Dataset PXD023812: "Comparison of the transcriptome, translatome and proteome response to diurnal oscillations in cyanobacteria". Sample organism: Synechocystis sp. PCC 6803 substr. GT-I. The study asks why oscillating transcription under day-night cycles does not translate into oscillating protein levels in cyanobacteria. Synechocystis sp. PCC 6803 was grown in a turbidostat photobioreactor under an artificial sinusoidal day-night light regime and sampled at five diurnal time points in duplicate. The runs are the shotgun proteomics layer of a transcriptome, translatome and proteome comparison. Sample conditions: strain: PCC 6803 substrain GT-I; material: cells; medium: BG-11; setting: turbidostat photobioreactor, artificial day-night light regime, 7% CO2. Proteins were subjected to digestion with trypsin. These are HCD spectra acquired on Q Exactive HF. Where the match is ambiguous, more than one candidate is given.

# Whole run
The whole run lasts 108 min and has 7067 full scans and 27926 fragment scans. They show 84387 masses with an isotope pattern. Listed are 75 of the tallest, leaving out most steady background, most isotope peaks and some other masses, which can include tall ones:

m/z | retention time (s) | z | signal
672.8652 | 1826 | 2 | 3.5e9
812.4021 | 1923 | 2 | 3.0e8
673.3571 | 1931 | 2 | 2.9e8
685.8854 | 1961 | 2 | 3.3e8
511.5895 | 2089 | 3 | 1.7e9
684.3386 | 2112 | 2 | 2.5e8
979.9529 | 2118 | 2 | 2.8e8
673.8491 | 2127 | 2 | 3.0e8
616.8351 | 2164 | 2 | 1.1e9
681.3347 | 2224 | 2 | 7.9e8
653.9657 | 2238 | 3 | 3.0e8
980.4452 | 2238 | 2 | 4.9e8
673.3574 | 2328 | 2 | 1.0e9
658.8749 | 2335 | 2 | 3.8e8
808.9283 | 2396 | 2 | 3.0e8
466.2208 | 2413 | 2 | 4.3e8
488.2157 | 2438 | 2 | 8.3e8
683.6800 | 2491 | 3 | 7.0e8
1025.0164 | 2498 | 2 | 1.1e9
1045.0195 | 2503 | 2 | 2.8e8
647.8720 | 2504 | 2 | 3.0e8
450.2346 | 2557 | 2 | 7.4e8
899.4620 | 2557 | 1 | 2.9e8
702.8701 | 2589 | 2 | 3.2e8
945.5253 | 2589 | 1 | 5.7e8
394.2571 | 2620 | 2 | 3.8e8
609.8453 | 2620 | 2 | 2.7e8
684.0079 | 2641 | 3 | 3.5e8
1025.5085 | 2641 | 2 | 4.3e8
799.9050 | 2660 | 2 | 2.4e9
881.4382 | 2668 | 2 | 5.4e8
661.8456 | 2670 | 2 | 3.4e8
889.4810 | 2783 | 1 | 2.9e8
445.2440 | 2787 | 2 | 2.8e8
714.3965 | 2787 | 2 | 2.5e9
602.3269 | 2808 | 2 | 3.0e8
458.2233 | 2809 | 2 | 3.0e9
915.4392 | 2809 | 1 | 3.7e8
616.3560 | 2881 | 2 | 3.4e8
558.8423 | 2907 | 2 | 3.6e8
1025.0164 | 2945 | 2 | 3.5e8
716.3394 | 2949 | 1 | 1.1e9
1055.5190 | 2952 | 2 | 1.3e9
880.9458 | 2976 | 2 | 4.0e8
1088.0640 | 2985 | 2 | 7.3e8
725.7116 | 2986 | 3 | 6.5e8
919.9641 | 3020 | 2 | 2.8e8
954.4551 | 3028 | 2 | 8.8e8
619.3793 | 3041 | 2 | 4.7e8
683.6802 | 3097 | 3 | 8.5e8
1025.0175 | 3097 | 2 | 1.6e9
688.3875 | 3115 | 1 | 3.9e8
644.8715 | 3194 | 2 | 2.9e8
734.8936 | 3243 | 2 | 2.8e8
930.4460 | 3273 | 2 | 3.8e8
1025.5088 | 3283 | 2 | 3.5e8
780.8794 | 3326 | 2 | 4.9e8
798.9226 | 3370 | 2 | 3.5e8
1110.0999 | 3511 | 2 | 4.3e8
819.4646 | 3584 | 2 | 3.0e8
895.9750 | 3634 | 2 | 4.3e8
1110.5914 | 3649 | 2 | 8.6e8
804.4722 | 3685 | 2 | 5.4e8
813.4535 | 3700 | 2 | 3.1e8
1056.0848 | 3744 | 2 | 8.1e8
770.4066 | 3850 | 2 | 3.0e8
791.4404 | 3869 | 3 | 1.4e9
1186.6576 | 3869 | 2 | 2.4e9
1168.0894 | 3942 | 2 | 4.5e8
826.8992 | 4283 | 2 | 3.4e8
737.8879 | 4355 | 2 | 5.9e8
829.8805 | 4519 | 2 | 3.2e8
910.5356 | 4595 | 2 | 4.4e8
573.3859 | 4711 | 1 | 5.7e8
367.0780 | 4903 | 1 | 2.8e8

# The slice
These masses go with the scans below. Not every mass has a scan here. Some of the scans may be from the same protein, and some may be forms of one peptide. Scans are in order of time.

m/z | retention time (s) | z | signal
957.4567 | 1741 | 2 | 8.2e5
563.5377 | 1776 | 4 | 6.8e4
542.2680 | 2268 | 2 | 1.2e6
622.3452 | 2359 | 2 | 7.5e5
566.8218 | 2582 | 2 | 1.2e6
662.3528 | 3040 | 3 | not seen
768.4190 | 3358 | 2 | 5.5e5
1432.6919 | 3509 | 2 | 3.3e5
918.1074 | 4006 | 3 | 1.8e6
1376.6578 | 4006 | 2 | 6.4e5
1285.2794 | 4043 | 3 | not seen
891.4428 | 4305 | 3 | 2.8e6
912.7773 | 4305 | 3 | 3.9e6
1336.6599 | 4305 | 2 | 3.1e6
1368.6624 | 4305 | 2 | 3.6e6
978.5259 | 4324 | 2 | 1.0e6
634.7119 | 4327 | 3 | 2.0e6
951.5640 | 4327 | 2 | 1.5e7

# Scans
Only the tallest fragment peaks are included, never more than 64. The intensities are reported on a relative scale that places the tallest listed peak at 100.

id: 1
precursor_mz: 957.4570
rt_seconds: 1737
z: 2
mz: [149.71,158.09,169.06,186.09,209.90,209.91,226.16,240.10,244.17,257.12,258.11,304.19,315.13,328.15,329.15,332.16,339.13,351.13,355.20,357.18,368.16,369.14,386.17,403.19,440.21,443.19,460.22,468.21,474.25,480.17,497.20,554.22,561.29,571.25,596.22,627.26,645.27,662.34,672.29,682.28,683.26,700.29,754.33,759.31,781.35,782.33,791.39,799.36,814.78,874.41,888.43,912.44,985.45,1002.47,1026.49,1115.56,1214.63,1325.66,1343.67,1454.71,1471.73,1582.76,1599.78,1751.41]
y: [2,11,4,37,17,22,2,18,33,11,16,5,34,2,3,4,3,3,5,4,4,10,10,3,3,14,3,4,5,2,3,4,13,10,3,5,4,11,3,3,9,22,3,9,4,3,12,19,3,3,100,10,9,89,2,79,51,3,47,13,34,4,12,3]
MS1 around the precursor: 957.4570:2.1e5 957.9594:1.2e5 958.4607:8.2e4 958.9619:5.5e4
Interpretation: NAEQQEVINPETSTEPK [99%]
Ion assignments:
| m/z | ion |
|---|---|
| 244.17 | y2 |
| 474.25 | y4 |
| 561.29 | y5 |
| 662.34 | y6 |
| 888.43 | y8 |
| 1002.47 | y9 |
| 1115.56 | y10 |
| 1214.63 | y11 |
| 1343.67 | y12 |
| 1471.73 | y13 |
| 1599.78 | y14 |
| 186.09 | b2 |
| 315.13 | b3 |
| 443.19 | b4 |
| 571.25 | b5 |
| 700.29 | b6 |
| 799.36 | b7 |
| 912.44 | b8 |
| 1026.49 | b9 |
| 226.16 | y2-H2O |
| 355.20 | y3-H2O |
| 985.45 | y9-NH3 |
| 1325.66 | y12-H2O |
| 1454.71 | y13-NH3 |
| 1582.76 | y14-NH3 |
| 169.06 | b2-NH3 |
| 554.22 | b5-NH3 |
| 682.28 | b6-H2O |
| 683.26 | b6-NH3 |
| 781.35 | b7-H2O |
| 782.33 | b7-NH3 |
| 158.09 | a2 |
| 672.29 | a6 |
| 240.10 | int(EQ-H2O) |
| 257.12 | int(QQ) |
| 258.11 | int(EQ) |
| 328.15 | int(PET) |
| 329.15 | int(AEQ) |
| 357.18 | int(QEV) |
| 368.16 | int(EQQ-H2O) |
| 386.17 | int(EQQ) |
| 645.27 | int(PETSTE) |

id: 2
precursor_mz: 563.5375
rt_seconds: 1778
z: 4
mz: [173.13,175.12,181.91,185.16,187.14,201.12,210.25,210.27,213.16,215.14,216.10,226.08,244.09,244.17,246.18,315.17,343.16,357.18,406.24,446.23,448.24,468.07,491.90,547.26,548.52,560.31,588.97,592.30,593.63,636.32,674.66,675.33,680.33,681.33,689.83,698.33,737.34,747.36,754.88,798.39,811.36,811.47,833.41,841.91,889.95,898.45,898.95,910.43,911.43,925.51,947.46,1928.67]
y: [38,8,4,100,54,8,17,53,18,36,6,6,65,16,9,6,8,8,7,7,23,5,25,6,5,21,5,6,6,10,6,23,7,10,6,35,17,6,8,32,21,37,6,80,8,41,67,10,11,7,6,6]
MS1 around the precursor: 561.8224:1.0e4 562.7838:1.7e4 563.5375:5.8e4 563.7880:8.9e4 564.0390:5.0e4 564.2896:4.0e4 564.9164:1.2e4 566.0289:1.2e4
Interpretation: LVN[+0.9840]QLSSLPDRNTHN[+0.9840]GQEVK [85%] or LVNQ[+0.9840]LSSLPDRNTHN[+0.9840]GQEVK [10%]
Same sequence; the site is what is uncertain.
Ion assignments, assuming the first:
| m/z | ion |
|---|---|
| 246.18 | y2 |
| 560.31 | y5 |
| 675.33 | y6 |
| 343.16 | y9³⁺ |
| 592.30 | y10²⁺ |
| 698.33 | y12²⁺ |
| 754.88 | y13²⁺ |
| 798.39 | y14²⁺ |
| 841.91 | y15²⁺ |
| 898.45 | y16²⁺ |
| 680.33 | y18³⁺ |
| 213.16 | b2 |
| 185.16 | a2 |
| 357.18 | int(N[+0.9840]QL) |
| 898.95 | y16²⁺ iso1 |

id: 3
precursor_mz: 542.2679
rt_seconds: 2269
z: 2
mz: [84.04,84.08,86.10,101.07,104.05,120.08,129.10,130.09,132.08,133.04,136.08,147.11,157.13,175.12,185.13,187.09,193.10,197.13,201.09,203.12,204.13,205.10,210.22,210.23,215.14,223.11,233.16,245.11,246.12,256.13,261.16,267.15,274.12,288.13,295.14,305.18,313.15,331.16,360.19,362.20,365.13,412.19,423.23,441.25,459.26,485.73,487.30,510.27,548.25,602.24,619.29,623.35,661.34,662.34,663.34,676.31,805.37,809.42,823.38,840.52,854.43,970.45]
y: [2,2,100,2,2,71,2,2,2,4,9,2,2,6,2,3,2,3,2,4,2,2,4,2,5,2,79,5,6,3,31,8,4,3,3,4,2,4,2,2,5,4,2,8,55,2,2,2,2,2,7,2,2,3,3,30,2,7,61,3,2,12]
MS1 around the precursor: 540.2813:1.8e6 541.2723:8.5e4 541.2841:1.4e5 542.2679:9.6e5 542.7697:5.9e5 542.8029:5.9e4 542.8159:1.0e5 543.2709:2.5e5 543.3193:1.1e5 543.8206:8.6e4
Interpretation: IFFGC[+57.0215]PGTGK [99%]
Ion assignments:
| m/z | ion |
|---|---|
| 147.11 | y1 |
| 204.13 | y2 |
| 305.18 | y3 |
| 362.20 | y4 |
| 459.26 | y5 |
| 619.29 | y6 |
| 676.31 | y7 |
| 823.38 | y8 |
| 412.19 | y8²⁺ |
| 970.45 | y9 |
| 485.73 | y9²⁺ |
| 261.16 | b2 |
| 129.10 | y1-H2O |
| 130.09 | y1-NH3 |
| 441.25 | y5-H2O |
| 805.37 | y8-H2O |
| 233.16 | a2 |
| 205.10 | int(FG) |
| 256.13 | int(PGT) |
| 267.15 | int(FF-CO) |
| 295.14 | int(FF) |
| 313.15 | int(PGTG) |
| 365.13 | int(FGC[+57.0215]) |
| 84.08 | immonium K-NH3 |
| 86.10 | immonium L/I |
| 120.08 | immonium F |
| 133.04 | immonium C(cam) |

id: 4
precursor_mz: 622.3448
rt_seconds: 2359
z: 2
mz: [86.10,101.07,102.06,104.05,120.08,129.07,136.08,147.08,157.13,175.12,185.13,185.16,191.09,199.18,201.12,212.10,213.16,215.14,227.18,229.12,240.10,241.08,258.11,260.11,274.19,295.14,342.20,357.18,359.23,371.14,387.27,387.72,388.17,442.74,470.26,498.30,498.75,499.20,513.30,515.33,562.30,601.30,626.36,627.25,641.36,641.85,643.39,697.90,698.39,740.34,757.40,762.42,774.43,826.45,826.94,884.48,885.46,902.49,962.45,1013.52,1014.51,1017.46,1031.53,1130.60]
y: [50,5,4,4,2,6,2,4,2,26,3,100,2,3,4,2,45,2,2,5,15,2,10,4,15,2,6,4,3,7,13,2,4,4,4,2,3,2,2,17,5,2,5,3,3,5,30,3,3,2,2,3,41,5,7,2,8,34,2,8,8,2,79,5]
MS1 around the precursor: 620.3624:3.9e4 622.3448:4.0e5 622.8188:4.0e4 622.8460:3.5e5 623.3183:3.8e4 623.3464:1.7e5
Interpretation: LVEQMQQLVR [99%]
Ion assignments:
| m/z | ion |
|---|---|
| 175.12 | y1 |
| 274.19 | y2 |
| 387.27 | y3 |
| 515.33 | y4 |
| 643.39 | y5 |
| 774.43 | y6 |
| 387.72 | y6²⁺ |
| 902.49 | y7 |
| 1031.53 | y8 |
| 1130.60 | y9 |
| 213.16 | b2 |
| 342.20 | b3 |
| 470.26 | b4 |
| 601.30 | b5 |
| 498.30 | y4-NH3 |
| 626.36 | y5-NH3 |
| 757.40 | y6-NH3 |
| 885.46 | y7-NH3 |
| 1013.52 | y8-H2O |
| 1014.51 | y8-NH3 |
| 185.16 | a2 |
| 201.12 | int(VE-CO) |
| 229.12 | int(VE) |
| 240.10 | int(EQ-H2O) |
| 258.11 | int(EQ) |
| 260.11 | int(QM) |
| 357.18 | int(VEQ) |
| 388.17 | int(QMQ) |
| 86.10 | immonium L/I |
| 101.07 | immonium Q |
| 102.06 | immonium E |
| 104.05 | immonium M |

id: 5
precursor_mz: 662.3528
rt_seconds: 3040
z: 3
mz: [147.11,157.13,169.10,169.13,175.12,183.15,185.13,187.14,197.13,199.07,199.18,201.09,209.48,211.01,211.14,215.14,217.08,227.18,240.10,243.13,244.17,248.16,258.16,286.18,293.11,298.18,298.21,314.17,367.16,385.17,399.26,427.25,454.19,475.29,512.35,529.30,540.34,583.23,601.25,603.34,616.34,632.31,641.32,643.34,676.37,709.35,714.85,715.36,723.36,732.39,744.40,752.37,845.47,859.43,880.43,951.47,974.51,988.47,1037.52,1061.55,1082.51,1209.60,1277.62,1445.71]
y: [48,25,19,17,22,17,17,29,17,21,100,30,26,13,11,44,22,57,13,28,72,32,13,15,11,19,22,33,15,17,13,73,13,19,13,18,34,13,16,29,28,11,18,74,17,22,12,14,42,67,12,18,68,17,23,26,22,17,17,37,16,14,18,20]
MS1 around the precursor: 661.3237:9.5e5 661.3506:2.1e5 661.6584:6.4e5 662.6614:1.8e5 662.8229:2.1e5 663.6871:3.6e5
Interpretation: LIAEIPASESELEQNLTK [99%]
Ion assignments:
| m/z | ion |
|---|---|
| 147.11 | y1 |
| 248.16 | y2 |
| 475.29 | y4 |
| 603.34 | y5 |
| 732.39 | y6 |
| 845.47 | y7 |
| 974.51 | y8 |
| 1061.55 | y9 |
| 1277.62 | y11 |
| 1445.71 | y13 |
| 723.36 | y13²⁺ |
| 227.18 | b2 |
| 298.21 | b3 |
| 427.25 | b4 |
| 540.34 | b5 |
| 715.36 | y6-NH3 |
| 714.85 | y13-NH3²⁺ |
| 199.18 | a2 |
| 399.26 | a4 |
| 512.35 | a5 |
| 157.13 | int(IA-CO) |
| 169.10 | int(PA) |
| 183.15 | int(IP-CO) |
| 185.13 | int(IA) |
| 187.14 | int(LT-CO) |
| 197.13 | int(LT-H2O) |
| 199.07 | int(SE-H2O) |
| 201.09 | int(AE) |
| 211.14 | int(IP) |
| 215.14 | int(LT) |
| 217.08 | int(SE) |
| 314.17 | int(IAE) |
| 385.17 | int(PASE) |
| 601.25 | int(PASESE) |
Looks chimeric with: ELMAQDMAFIR (2+), giving y1 175.12, b2 243.13, y6 752.37, y7 880.43, y8 951.47, y9 1082.51

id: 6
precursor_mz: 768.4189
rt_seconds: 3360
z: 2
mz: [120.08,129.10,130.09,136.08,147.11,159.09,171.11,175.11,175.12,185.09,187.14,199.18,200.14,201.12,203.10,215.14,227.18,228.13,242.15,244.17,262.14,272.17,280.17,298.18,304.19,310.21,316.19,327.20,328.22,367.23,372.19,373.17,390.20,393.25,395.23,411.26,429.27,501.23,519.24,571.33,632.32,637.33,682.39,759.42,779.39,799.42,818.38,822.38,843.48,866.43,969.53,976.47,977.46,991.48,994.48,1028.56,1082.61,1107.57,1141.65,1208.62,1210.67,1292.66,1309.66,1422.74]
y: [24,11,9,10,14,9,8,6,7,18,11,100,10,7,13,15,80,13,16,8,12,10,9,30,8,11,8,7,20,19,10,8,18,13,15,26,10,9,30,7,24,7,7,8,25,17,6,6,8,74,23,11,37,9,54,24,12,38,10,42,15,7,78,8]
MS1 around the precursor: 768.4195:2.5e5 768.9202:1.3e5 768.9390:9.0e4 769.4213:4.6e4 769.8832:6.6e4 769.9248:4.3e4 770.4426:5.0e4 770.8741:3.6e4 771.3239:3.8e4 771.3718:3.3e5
Interpretation: ILTTLQSFLEQDK [99%]
Ion assignments:
| m/z | ion |
|---|---|
| 147.11 | y1 |
| 262.14 | y2 |
| 390.20 | y3 |
| 519.24 | y4 |
| 632.32 | y5 |
| 779.39 | y6 |
| 866.43 | y7 |
| 994.48 | y8 |
| 1107.57 | y9 |
| 1208.62 | y10 |
| 1309.66 | y11 |
| 1422.74 | y12 |
| 227.18 | b2 |
| 328.22 | b3 |
| 429.27 | b4 |
| 129.10 | y1-H2O |
| 130.09 | y1-NH3 |
| 372.19 | y3-H2O |
| 373.17 | y3-NH3 |
| 501.23 | y4-H2O |
| 976.47 | y8-H2O |
| 977.46 | y8-NH3 |
| 310.21 | b3-H2O |
| 411.26 | b4-H2O |
| 199.18 | a2 |
| 759.42 | precursor-H2O²⁺ |
| 175.11 | int(TT-CO) |
| 185.09 | int(TT-H2O) |
| 187.14 | int(LT-CO) |
| 203.10 | int(TT) |
| 215.14 | int(LT) |
| 242.15 | int(LQ) |
| 298.18 | int(LTT-H2O) |
| 316.19 | int(LTT) |
| 120.08 | immonium F |

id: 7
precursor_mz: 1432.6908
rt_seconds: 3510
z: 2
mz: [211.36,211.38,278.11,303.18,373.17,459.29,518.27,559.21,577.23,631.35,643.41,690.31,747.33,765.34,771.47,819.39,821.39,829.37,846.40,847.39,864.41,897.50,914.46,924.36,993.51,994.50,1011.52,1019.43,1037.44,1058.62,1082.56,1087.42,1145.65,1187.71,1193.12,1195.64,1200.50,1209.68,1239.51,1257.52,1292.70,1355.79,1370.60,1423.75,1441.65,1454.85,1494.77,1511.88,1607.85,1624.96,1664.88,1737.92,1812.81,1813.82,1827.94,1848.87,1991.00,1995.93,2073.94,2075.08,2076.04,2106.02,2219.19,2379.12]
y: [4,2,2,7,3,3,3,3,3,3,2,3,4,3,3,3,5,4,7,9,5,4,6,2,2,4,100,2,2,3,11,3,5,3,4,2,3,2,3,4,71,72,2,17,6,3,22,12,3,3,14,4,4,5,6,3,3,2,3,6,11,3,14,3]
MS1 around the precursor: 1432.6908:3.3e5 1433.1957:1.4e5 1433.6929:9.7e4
Interpretation: ISADVGSEDYYGIAMPLAPPGEINQTR [99%]
Ion assignments:
| m/z | ion |
|---|---|
| 518.27 | y4 |
| 631.35 | y5 |
| 914.46 | y8 |
| 1011.52 | y9 |
| 1082.56 | y10 |
| 1195.64 | y11 |
| 1292.70 | y12 |
| 1423.75 | y13 |
| 1494.77 | y14 |
| 1607.85 | y15 |
| 1664.88 | y16 |
| 1827.94 | y17 |
| 1991.00 | y18 |
| 2106.02 | y19 |
| 2379.12 | y22 |
| 1037.44 | b10 |
| 1200.50 | b11 |
| 1257.52 | b12 |
| 1370.60 | b13 |
| 1441.65 | b14 |
| 993.51 | y9-H2O |
| 994.50 | y9-NH3 |
| 1019.43 | b10-H2O |
| 1239.51 | b12-H2O |
| 373.17 | int(SADV) |

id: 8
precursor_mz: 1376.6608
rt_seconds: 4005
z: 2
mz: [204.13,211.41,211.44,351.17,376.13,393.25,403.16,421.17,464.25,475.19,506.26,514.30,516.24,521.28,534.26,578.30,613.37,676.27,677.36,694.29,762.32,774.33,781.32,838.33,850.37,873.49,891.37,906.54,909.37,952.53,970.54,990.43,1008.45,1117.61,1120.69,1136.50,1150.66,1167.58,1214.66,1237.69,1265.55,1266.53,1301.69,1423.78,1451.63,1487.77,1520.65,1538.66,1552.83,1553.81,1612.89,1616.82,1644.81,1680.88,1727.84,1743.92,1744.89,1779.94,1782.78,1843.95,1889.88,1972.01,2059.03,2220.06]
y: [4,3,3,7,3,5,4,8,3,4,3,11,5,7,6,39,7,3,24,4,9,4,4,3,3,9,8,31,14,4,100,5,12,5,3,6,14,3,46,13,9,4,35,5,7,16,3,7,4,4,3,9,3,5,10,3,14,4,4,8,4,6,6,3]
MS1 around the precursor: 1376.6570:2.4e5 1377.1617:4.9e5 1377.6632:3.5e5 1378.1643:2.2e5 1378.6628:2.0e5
Interpretation: SAFDLC[+57.0215]SGAVQEWSPFPPVVGGLM[+15.9949]GK [99%]
Ion assignments:
| m/z | ion |
|---|---|
| 204.13 | y2 |
| 351.17 | y3 |
| 464.25 | y4 |
| 521.28 | y5 |
| 578.30 | y6 |
| 677.36 | y7 |
| 873.49 | y9 |
| 970.54 | y10 |
| 1117.61 | y11 |
| 1214.66 | y12 |
| 1301.69 | y13 |
| 1487.77 | y14 |
| 1616.82 | y15 |
| 1744.89 | y16 |
| 1843.95 | y17 |
| 1972.01 | y19 |
| 2059.03 | y20 |
| 421.17 | b4 |
| 534.26 | b5 |
| 694.29 | b6 |
| 781.32 | b7 |
| 838.33 | b8 |
| 909.37 | b9 |
| 1008.45 | b10 |
| 1136.50 | b11 |
| 1265.55 | b12 |
| 1451.63 | b13 |
| 1538.66 | b14 |
| 1782.78 | b16 |
| 514.30 | y6-CH4SO |
| 613.37 | y7-CH4SO |
| 906.54 | y10-CH4SO |
| 1150.66 | y12-CH4SO |
| 1237.69 | y13-CH4SO |
| 1423.78 | y14-CH4SO |
| 1680.88 | y16-CH4SO |
| 1727.84 | y16-NH3 |
| 1779.94 | y17-CH4SO |
| 403.16 | b4-H2O |
| 516.24 | b5-H2O |
| 676.27 | b6-H2O |
| 891.37 | b9-H2O |
| 990.43 | b10-H2O |
| 1520.65 | b14-H2O |
| 506.26 | a5 |
| 376.13 | int(C[+57.0215]SGA) |
| 393.25 | int(PPVV) |

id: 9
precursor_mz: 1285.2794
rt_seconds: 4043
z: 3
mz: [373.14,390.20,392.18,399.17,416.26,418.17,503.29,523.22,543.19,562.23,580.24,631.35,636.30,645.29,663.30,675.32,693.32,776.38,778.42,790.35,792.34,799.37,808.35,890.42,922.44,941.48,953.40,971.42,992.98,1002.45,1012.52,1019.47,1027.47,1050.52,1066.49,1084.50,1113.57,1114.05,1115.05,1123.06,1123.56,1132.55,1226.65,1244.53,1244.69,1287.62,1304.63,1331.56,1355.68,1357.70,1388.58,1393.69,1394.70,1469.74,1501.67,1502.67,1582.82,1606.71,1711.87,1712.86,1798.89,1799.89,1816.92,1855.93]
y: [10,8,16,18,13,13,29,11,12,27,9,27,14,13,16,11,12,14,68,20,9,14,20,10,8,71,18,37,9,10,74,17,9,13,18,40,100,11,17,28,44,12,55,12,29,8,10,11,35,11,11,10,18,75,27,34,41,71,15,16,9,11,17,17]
Interpretation: no confident match

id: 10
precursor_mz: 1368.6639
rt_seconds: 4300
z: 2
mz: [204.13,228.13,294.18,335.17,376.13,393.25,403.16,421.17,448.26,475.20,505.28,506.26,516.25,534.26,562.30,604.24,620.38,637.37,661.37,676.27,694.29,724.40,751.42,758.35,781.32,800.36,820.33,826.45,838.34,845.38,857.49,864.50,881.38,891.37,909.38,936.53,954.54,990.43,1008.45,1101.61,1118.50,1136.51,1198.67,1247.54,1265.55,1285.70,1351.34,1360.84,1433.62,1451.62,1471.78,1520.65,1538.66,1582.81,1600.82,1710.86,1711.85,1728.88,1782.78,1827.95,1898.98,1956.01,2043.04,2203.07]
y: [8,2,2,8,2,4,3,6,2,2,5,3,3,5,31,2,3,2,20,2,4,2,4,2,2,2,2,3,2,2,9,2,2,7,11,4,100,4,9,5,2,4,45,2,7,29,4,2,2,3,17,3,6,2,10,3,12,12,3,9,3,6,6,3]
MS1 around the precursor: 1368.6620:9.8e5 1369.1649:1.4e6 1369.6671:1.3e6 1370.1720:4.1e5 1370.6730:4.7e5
Compared with scan 8, this peptide measures about 15.99 Da lighter. The peaks in common include scan 8's b9, b10, b11, b12, b13, b14, b16 and y2. Shifted by that mass: scan 8's y3 to 335.17, y4 to 448.26, y5 to 505.28, y6 to 562.30, y7 to 661.37.
Interpretation: SAFDLC[+57.0215]SGAVQEWSPFPPVVGGLMGK [99%]
Ion assignments:
| m/z | ion |
|---|---|
| 204.13 | y2 |
| 335.17 | y3 |
| 448.26 | y4 |
| 505.28 | y5 |
| 562.30 | y6 |
| 661.37 | y7 |
| 857.49 | y9 |
| 954.54 | y10 |
| 1101.61 | y11 |
| 1198.67 | y12 |
| 1285.70 | y13 |
| 1471.78 | y14 |
| 1600.82 | y15 |
| 1728.88 | y16 |
| 1827.95 | y17 |
| 1898.98 | y18 |
| 1956.01 | y19 |
| 2043.04 | y20 |
| 2203.07 | y21 |
| 421.17 | b4 |
| 534.26 | b5 |
| 694.29 | b6 |
| 781.32 | b7 |
| 838.34 | b8 |
| 909.38 | b9 |
| 1008.45 | b10 |
| 1136.51 | b11 |
| 1265.55 | b12 |
| 1451.62 | b13 |
| 1538.66 | b14 |
| 1782.78 | b16 |
| 1582.81 | y15-H2O |
| 1710.86 | y16-H2O |
| 1711.85 | y16-NH3 |
| 403.16 | b4-H2O |
| 516.25 | b5-H2O |
| 676.27 | b6-H2O |
| 820.33 | b8-H2O |
| 891.37 | b9-H2O |
| 990.43 | b10-H2O |
| 1118.50 | b11-H2O |
| 1247.54 | b12-H2O |
| 1433.62 | b13-H2O |
| 1520.65 | b14-H2O |
| 506.26 | a5 |
| 881.38 | a9 |
| 228.13 | int(VQ) |
| 294.18 | int(PPV) |
| 376.13 | int(C[+57.0215]SGA) |
| 393.25 | int(PPVV) |
| 637.37 | int(PFPPVV) |

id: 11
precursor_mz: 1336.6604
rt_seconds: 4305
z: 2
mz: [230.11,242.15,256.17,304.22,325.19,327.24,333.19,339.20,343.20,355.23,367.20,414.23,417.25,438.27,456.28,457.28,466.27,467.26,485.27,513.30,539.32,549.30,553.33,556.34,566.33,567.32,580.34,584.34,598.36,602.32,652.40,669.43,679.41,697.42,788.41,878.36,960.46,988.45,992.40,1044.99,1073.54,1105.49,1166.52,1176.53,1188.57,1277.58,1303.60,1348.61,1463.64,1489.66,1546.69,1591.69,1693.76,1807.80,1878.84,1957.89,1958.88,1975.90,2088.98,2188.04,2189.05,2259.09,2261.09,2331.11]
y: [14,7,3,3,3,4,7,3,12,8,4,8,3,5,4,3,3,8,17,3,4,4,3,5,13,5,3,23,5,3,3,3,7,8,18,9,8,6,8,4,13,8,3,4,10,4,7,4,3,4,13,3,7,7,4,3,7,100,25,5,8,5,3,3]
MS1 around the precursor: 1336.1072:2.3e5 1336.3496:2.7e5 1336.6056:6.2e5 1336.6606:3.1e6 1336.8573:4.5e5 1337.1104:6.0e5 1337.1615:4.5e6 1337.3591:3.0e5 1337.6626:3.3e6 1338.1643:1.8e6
Interpretation: TQLAAVLPANFGWDDLGDWNALER [99%]
Ion assignments:
| m/z | ion |
|---|---|
| 417.25 | y3 |
| 602.32 | y5 |
| 788.41 | y6 |
| 960.46 | y8 |
| 1073.54 | y9 |
| 1188.57 | y10 |
| 1303.60 | y11 |
| 1489.66 | y12 |
| 1546.69 | y13 |
| 1693.76 | y14 |
| 1807.80 | y15 |
| 1878.84 | y16 |
| 1975.90 | y17 |
| 988.45 | y17²⁺ |
| 2088.98 | y18 |
| 1044.99 | y18²⁺ |
| 2188.04 | y19 |
| 2259.09 | y20 |
| 230.11 | b2 |
| 343.20 | b3 |
| 414.23 | b4 |
| 485.27 | b5 |
| 584.34 | b6 |
| 697.42 | b7 |
| 1957.89 | y17-H2O |
| 1958.88 | y17-NH3 |
| 325.19 | b3-H2O |
| 467.26 | b5-H2O |
| 566.33 | b6-H2O |
| 567.32 | b6-NH3 |
| 679.41 | b7-H2O |
| 457.28 | a5 |
| 556.34 | a6 |
| 669.43 | a7 |
| 242.15 | int(QL) |
| 256.17 | int(LAA) |
| 355.23 | int(LAAV) |
| 2189.05 | y19 iso1 |

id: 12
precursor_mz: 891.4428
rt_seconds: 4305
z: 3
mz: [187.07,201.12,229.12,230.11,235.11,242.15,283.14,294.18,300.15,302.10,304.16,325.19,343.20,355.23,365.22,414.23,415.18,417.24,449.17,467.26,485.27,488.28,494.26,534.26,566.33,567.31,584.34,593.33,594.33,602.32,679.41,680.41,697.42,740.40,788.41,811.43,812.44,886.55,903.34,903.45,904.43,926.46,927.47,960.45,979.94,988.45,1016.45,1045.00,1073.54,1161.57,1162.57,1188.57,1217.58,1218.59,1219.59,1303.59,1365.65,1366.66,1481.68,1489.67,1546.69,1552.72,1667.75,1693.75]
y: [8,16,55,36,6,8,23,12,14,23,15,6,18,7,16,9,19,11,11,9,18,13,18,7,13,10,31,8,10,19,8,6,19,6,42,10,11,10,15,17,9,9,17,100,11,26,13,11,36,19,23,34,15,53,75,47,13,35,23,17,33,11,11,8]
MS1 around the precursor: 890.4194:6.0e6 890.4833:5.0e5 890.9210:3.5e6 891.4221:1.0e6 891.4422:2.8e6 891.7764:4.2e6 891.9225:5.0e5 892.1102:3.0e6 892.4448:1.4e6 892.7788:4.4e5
The same neutral mass as scan 11, at another charge and at about the same time. Shared peaks include that scan's y9, y10, y11, y12, y13, y14, y17²⁺ and y18²⁺.
Interpretation: TQLAAVLPANFGWDDLGDWNALER [99%]
Ion assignments:
| m/z | ion |
|---|---|
| 304.16 | y2 |
| 417.24 | y3 |
| 488.28 | y4 |
| 602.32 | y5 |
| 788.41 | y6 |
| 960.45 | y8 |
| 1073.54 | y9 |
| 1188.57 | y10 |
| 1303.59 | y11 |
| 1489.67 | y12 |
| 1546.69 | y13 |
| 1693.75 | y14 |
| 988.45 | y17²⁺ |
| 1045.00 | y18²⁺ |
| 230.11 | b2 |
| 343.20 | b3 |
| 414.23 | b4 |
| 485.27 | b5 |
| 584.34 | b6 |
| 697.42 | b7 |
| 979.94 | y17-NH3²⁺ |
| 325.19 | b3-H2O |
| 467.26 | b5-H2O |
| 566.33 | b6-H2O |
| 567.31 | b6-NH3 |
| 679.41 | b7-H2O |
| 201.12 | int(DL-CO) |
| 229.12 | int(DL) |
| 242.15 | int(QL) |
| 283.14 | int(PAN) |
| 355.23 | int(LAAV) |

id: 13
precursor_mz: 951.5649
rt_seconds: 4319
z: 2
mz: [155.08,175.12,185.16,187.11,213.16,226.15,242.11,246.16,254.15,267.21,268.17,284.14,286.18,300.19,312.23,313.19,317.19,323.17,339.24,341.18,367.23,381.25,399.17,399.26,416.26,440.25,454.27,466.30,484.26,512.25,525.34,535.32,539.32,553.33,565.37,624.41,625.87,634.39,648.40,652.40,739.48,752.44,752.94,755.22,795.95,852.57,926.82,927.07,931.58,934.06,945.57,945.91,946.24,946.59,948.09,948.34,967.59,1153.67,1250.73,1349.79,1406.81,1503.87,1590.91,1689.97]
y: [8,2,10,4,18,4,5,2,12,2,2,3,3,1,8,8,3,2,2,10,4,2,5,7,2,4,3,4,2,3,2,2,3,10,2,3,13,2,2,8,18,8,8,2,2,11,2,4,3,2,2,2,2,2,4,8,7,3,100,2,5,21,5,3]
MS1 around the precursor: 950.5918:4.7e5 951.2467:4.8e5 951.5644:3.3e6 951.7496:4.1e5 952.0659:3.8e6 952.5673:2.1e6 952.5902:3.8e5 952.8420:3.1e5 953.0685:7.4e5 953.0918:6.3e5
Interpretation: IVVSPGVPWDIPLLVAAR [99%]
Ion assignments:
| m/z | ion |
|---|---|
| 175.12 | y1 |
| 246.16 | y2 |
| 317.19 | y3 |
| 416.26 | y4 |
| 739.48 | y7 |
| 852.57 | y8 |
| 967.59 | y9 |
| 1153.67 | y10 |
| 1250.73 | y11 |
| 625.87 | y11²⁺ |
| 1349.79 | y12 |
| 1406.81 | y13 |
| 1503.87 | y14 |
| 752.44 | y14²⁺ |
| 1590.91 | y15 |
| 795.95 | y15²⁺ |
| 1689.97 | y16 |
| 213.16 | b2 |
| 312.23 | b3 |
| 399.26 | b4 |
| 553.33 | b6 |
| 652.40 | b7 |
| 381.25 | b4-H2O |
| 535.32 | b6-H2O |
| 634.39 | b7-H2O |
| 185.16 | a2 |
| 525.34 | a6 |
| 624.41 | a7 |
| 155.08 | int(PG) |
| 187.11 | int(VS) |
| 242.11 | int(SPG) |
| 254.15 | int(PGV) |
| 268.17 | int(VVS-H2O) |
| 284.14 | int(PW) |
| 286.18 | int(VVS) |
| 341.18 | int(VSPG) |
| 399.17 | int(PWD) |
| 512.25 | int(PWDI) |
| 565.37 | int(PLLVAA) |
| 752.94 | y14²⁺ iso1 |

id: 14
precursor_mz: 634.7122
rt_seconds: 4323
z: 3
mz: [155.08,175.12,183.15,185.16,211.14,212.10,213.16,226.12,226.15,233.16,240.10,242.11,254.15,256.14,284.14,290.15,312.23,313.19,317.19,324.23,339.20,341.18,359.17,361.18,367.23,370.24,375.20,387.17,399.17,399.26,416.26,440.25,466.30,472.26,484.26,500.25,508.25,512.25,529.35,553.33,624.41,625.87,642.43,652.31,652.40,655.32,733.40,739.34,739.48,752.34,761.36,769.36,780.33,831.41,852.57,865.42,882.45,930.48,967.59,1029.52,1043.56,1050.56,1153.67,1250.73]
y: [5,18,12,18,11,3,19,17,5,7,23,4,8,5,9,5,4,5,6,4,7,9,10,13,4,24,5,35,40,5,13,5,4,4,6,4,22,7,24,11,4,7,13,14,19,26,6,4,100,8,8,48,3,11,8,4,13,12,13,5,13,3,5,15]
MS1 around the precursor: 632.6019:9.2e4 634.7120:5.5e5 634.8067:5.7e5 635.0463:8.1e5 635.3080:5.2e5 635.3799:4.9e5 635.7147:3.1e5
Same neutral mass as scan 13, at another charge and at about the same time. Recurring here: scan 13's y3, y4, y7, y8, y9, y10, y11 and y11²⁺.
Interpretation: IVVSPGVPWDIPLLVAAR [99%]
Ion assignments:
| m/z | ion |
|---|---|
| 175.12 | y1 |
| 317.19 | y3 |
| 416.26 | y4 |
| 529.35 | y5 |
| 642.43 | y6 |
| 739.48 | y7 |
| 370.24 | y7²⁺ |
| 852.57 | y8 |
| 967.59 | y9 |
| 1153.67 | y10 |
| 1250.73 | y11 |
| 625.87 | y11²⁺ |
| 213.16 | b2 |
| 312.23 | b3 |
| 399.26 | b4 |
| 553.33 | b6 |
| 652.40 | b7 |
| 1050.56 | b10 |
| 185.16 | a2 |
| 624.41 | a7 |
| 155.08 | int(PG) |
| 183.15 | int(IP-CO) |
| 211.14 | int(IP) |
| 242.11 | int(SPG) |
| 254.15 | int(PGV) |
| 256.14 | int(PW-CO) |
| 284.14 | int(PW) |
| 324.23 | int(IPL) |
| 341.18 | int(VSPG) |
| 399.17 | int(PWD) |
| 512.25 | int(PWDI) |
| 652.31 | int(PGVPWD) |

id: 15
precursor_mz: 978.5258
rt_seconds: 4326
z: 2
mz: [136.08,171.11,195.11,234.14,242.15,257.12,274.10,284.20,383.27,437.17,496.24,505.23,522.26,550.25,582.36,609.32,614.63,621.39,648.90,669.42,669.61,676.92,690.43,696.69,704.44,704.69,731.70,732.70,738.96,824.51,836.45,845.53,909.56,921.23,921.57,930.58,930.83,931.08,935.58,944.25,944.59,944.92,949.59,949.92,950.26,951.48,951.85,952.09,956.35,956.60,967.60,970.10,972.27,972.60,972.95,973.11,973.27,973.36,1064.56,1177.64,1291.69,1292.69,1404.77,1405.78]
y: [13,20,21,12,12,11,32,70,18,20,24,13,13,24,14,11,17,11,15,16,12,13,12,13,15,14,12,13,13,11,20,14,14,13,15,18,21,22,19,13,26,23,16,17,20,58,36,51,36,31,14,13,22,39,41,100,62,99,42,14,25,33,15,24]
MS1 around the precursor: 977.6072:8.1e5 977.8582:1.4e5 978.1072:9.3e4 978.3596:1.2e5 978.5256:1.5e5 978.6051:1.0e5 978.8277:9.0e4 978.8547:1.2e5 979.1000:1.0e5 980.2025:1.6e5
Interpretation: SGEYLLNLIN[+0.9840]NILDFSK as its M+2 isotope [65%] or something else [35%]
Ion assignments:
| m/z | ion |
|---|---|
| 234.14 | y2 |
| 496.24 | y4 |
| 609.32 | y5 |
| 836.45 | y7 |
| 951.48 | y8 |
| 1064.56 | y9 |
| 1177.64 | y10 |
| 1291.69 | y11 |
| 1404.77 | y12 |
| 274.10 | b3 |
| 437.17 | b4 |
| 550.25 | b5 |
| 522.26 | a5 |
| 136.08 | immonium Y |
| 1292.69 | y11 iso1 |
| 1405.78 | y12 iso1 |

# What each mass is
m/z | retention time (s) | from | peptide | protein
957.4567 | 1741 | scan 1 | NAEQQEVINPETSTEPK | Circadian input-output histidine kinase CikA (P72791)
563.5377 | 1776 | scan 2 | LVN[+0.9840]QLSSLPDRNTHN[+0.9840]GQEVK (site uncertain) | folE
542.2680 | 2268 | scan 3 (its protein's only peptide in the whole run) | IFFGC[+57.0215]PGTGK | llaI.2 (rests on one peptide)
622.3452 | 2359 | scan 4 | LVEQMQQLVR | Sll0827 protein (Q55425)
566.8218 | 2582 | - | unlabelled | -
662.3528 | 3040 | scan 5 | LIAEIPASESELEQNLTK | Circadian input-output histidine kinase CikA (P72791)
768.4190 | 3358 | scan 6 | ILTTLQSFLEQDK | Sll0827 protein (Q55425)
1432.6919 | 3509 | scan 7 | ISADVGSEDYYGIAMPLAPPGEINQTR | glnH/glnP
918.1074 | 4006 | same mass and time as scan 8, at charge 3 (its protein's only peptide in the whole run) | SAFDLC[+57.0215]SGAVQEWSPFPPVVGGLM[+15.9949]GK | Ferredoxin component (P73355) (rests on one peptide)
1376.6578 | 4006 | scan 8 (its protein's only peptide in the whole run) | SAFDLC[+57.0215]SGAVQEWSPFPPVVGGLM[+15.9949]GK | Ferredoxin component (P73355) (rests on one peptide)
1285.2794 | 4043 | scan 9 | unlabelled | -
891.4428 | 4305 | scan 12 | TQLAAVLPANFGWDDLGDWNALER | rfbM
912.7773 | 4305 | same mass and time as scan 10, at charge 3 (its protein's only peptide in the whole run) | SAFDLC[+57.0215]SGAVQEWSPFPPVVGGLMGK | Ferredoxin component (P73355) (rests on one peptide)
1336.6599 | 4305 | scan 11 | TQLAAVLPANFGWDDLGDWNALER | rfbM
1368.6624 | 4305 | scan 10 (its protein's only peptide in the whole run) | SAFDLC[+57.0215]SGAVQEWSPFPPVVGGLMGK | Ferredoxin component (P73355) (rests on one peptide)
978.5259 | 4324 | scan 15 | SGEYLLNLIN[+0.9840]NILDFSK as its M+2 isotope (uncertain) | Circadian input-output histidine kinase CikA (P72791), if the peptide is right
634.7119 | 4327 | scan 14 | IVVSPGVPWDIPLLVAAR | murD
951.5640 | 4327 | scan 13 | IVVSPGVPWDIPLLVAAR | murD

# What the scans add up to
- Scans 1 and 5: 2 peptides of Circadian input-output histidine kinase CikA (sll1672, P72791). These scans cover residues 510-526 and 799-816 of its 834 residues. Scan 15 may belong here too.
- Scans 4 and 6: 2 peptides of Sll0827 protein (sll0827, Q55425). These scans cover residues 318-327 and 421-433 of its 496 residues.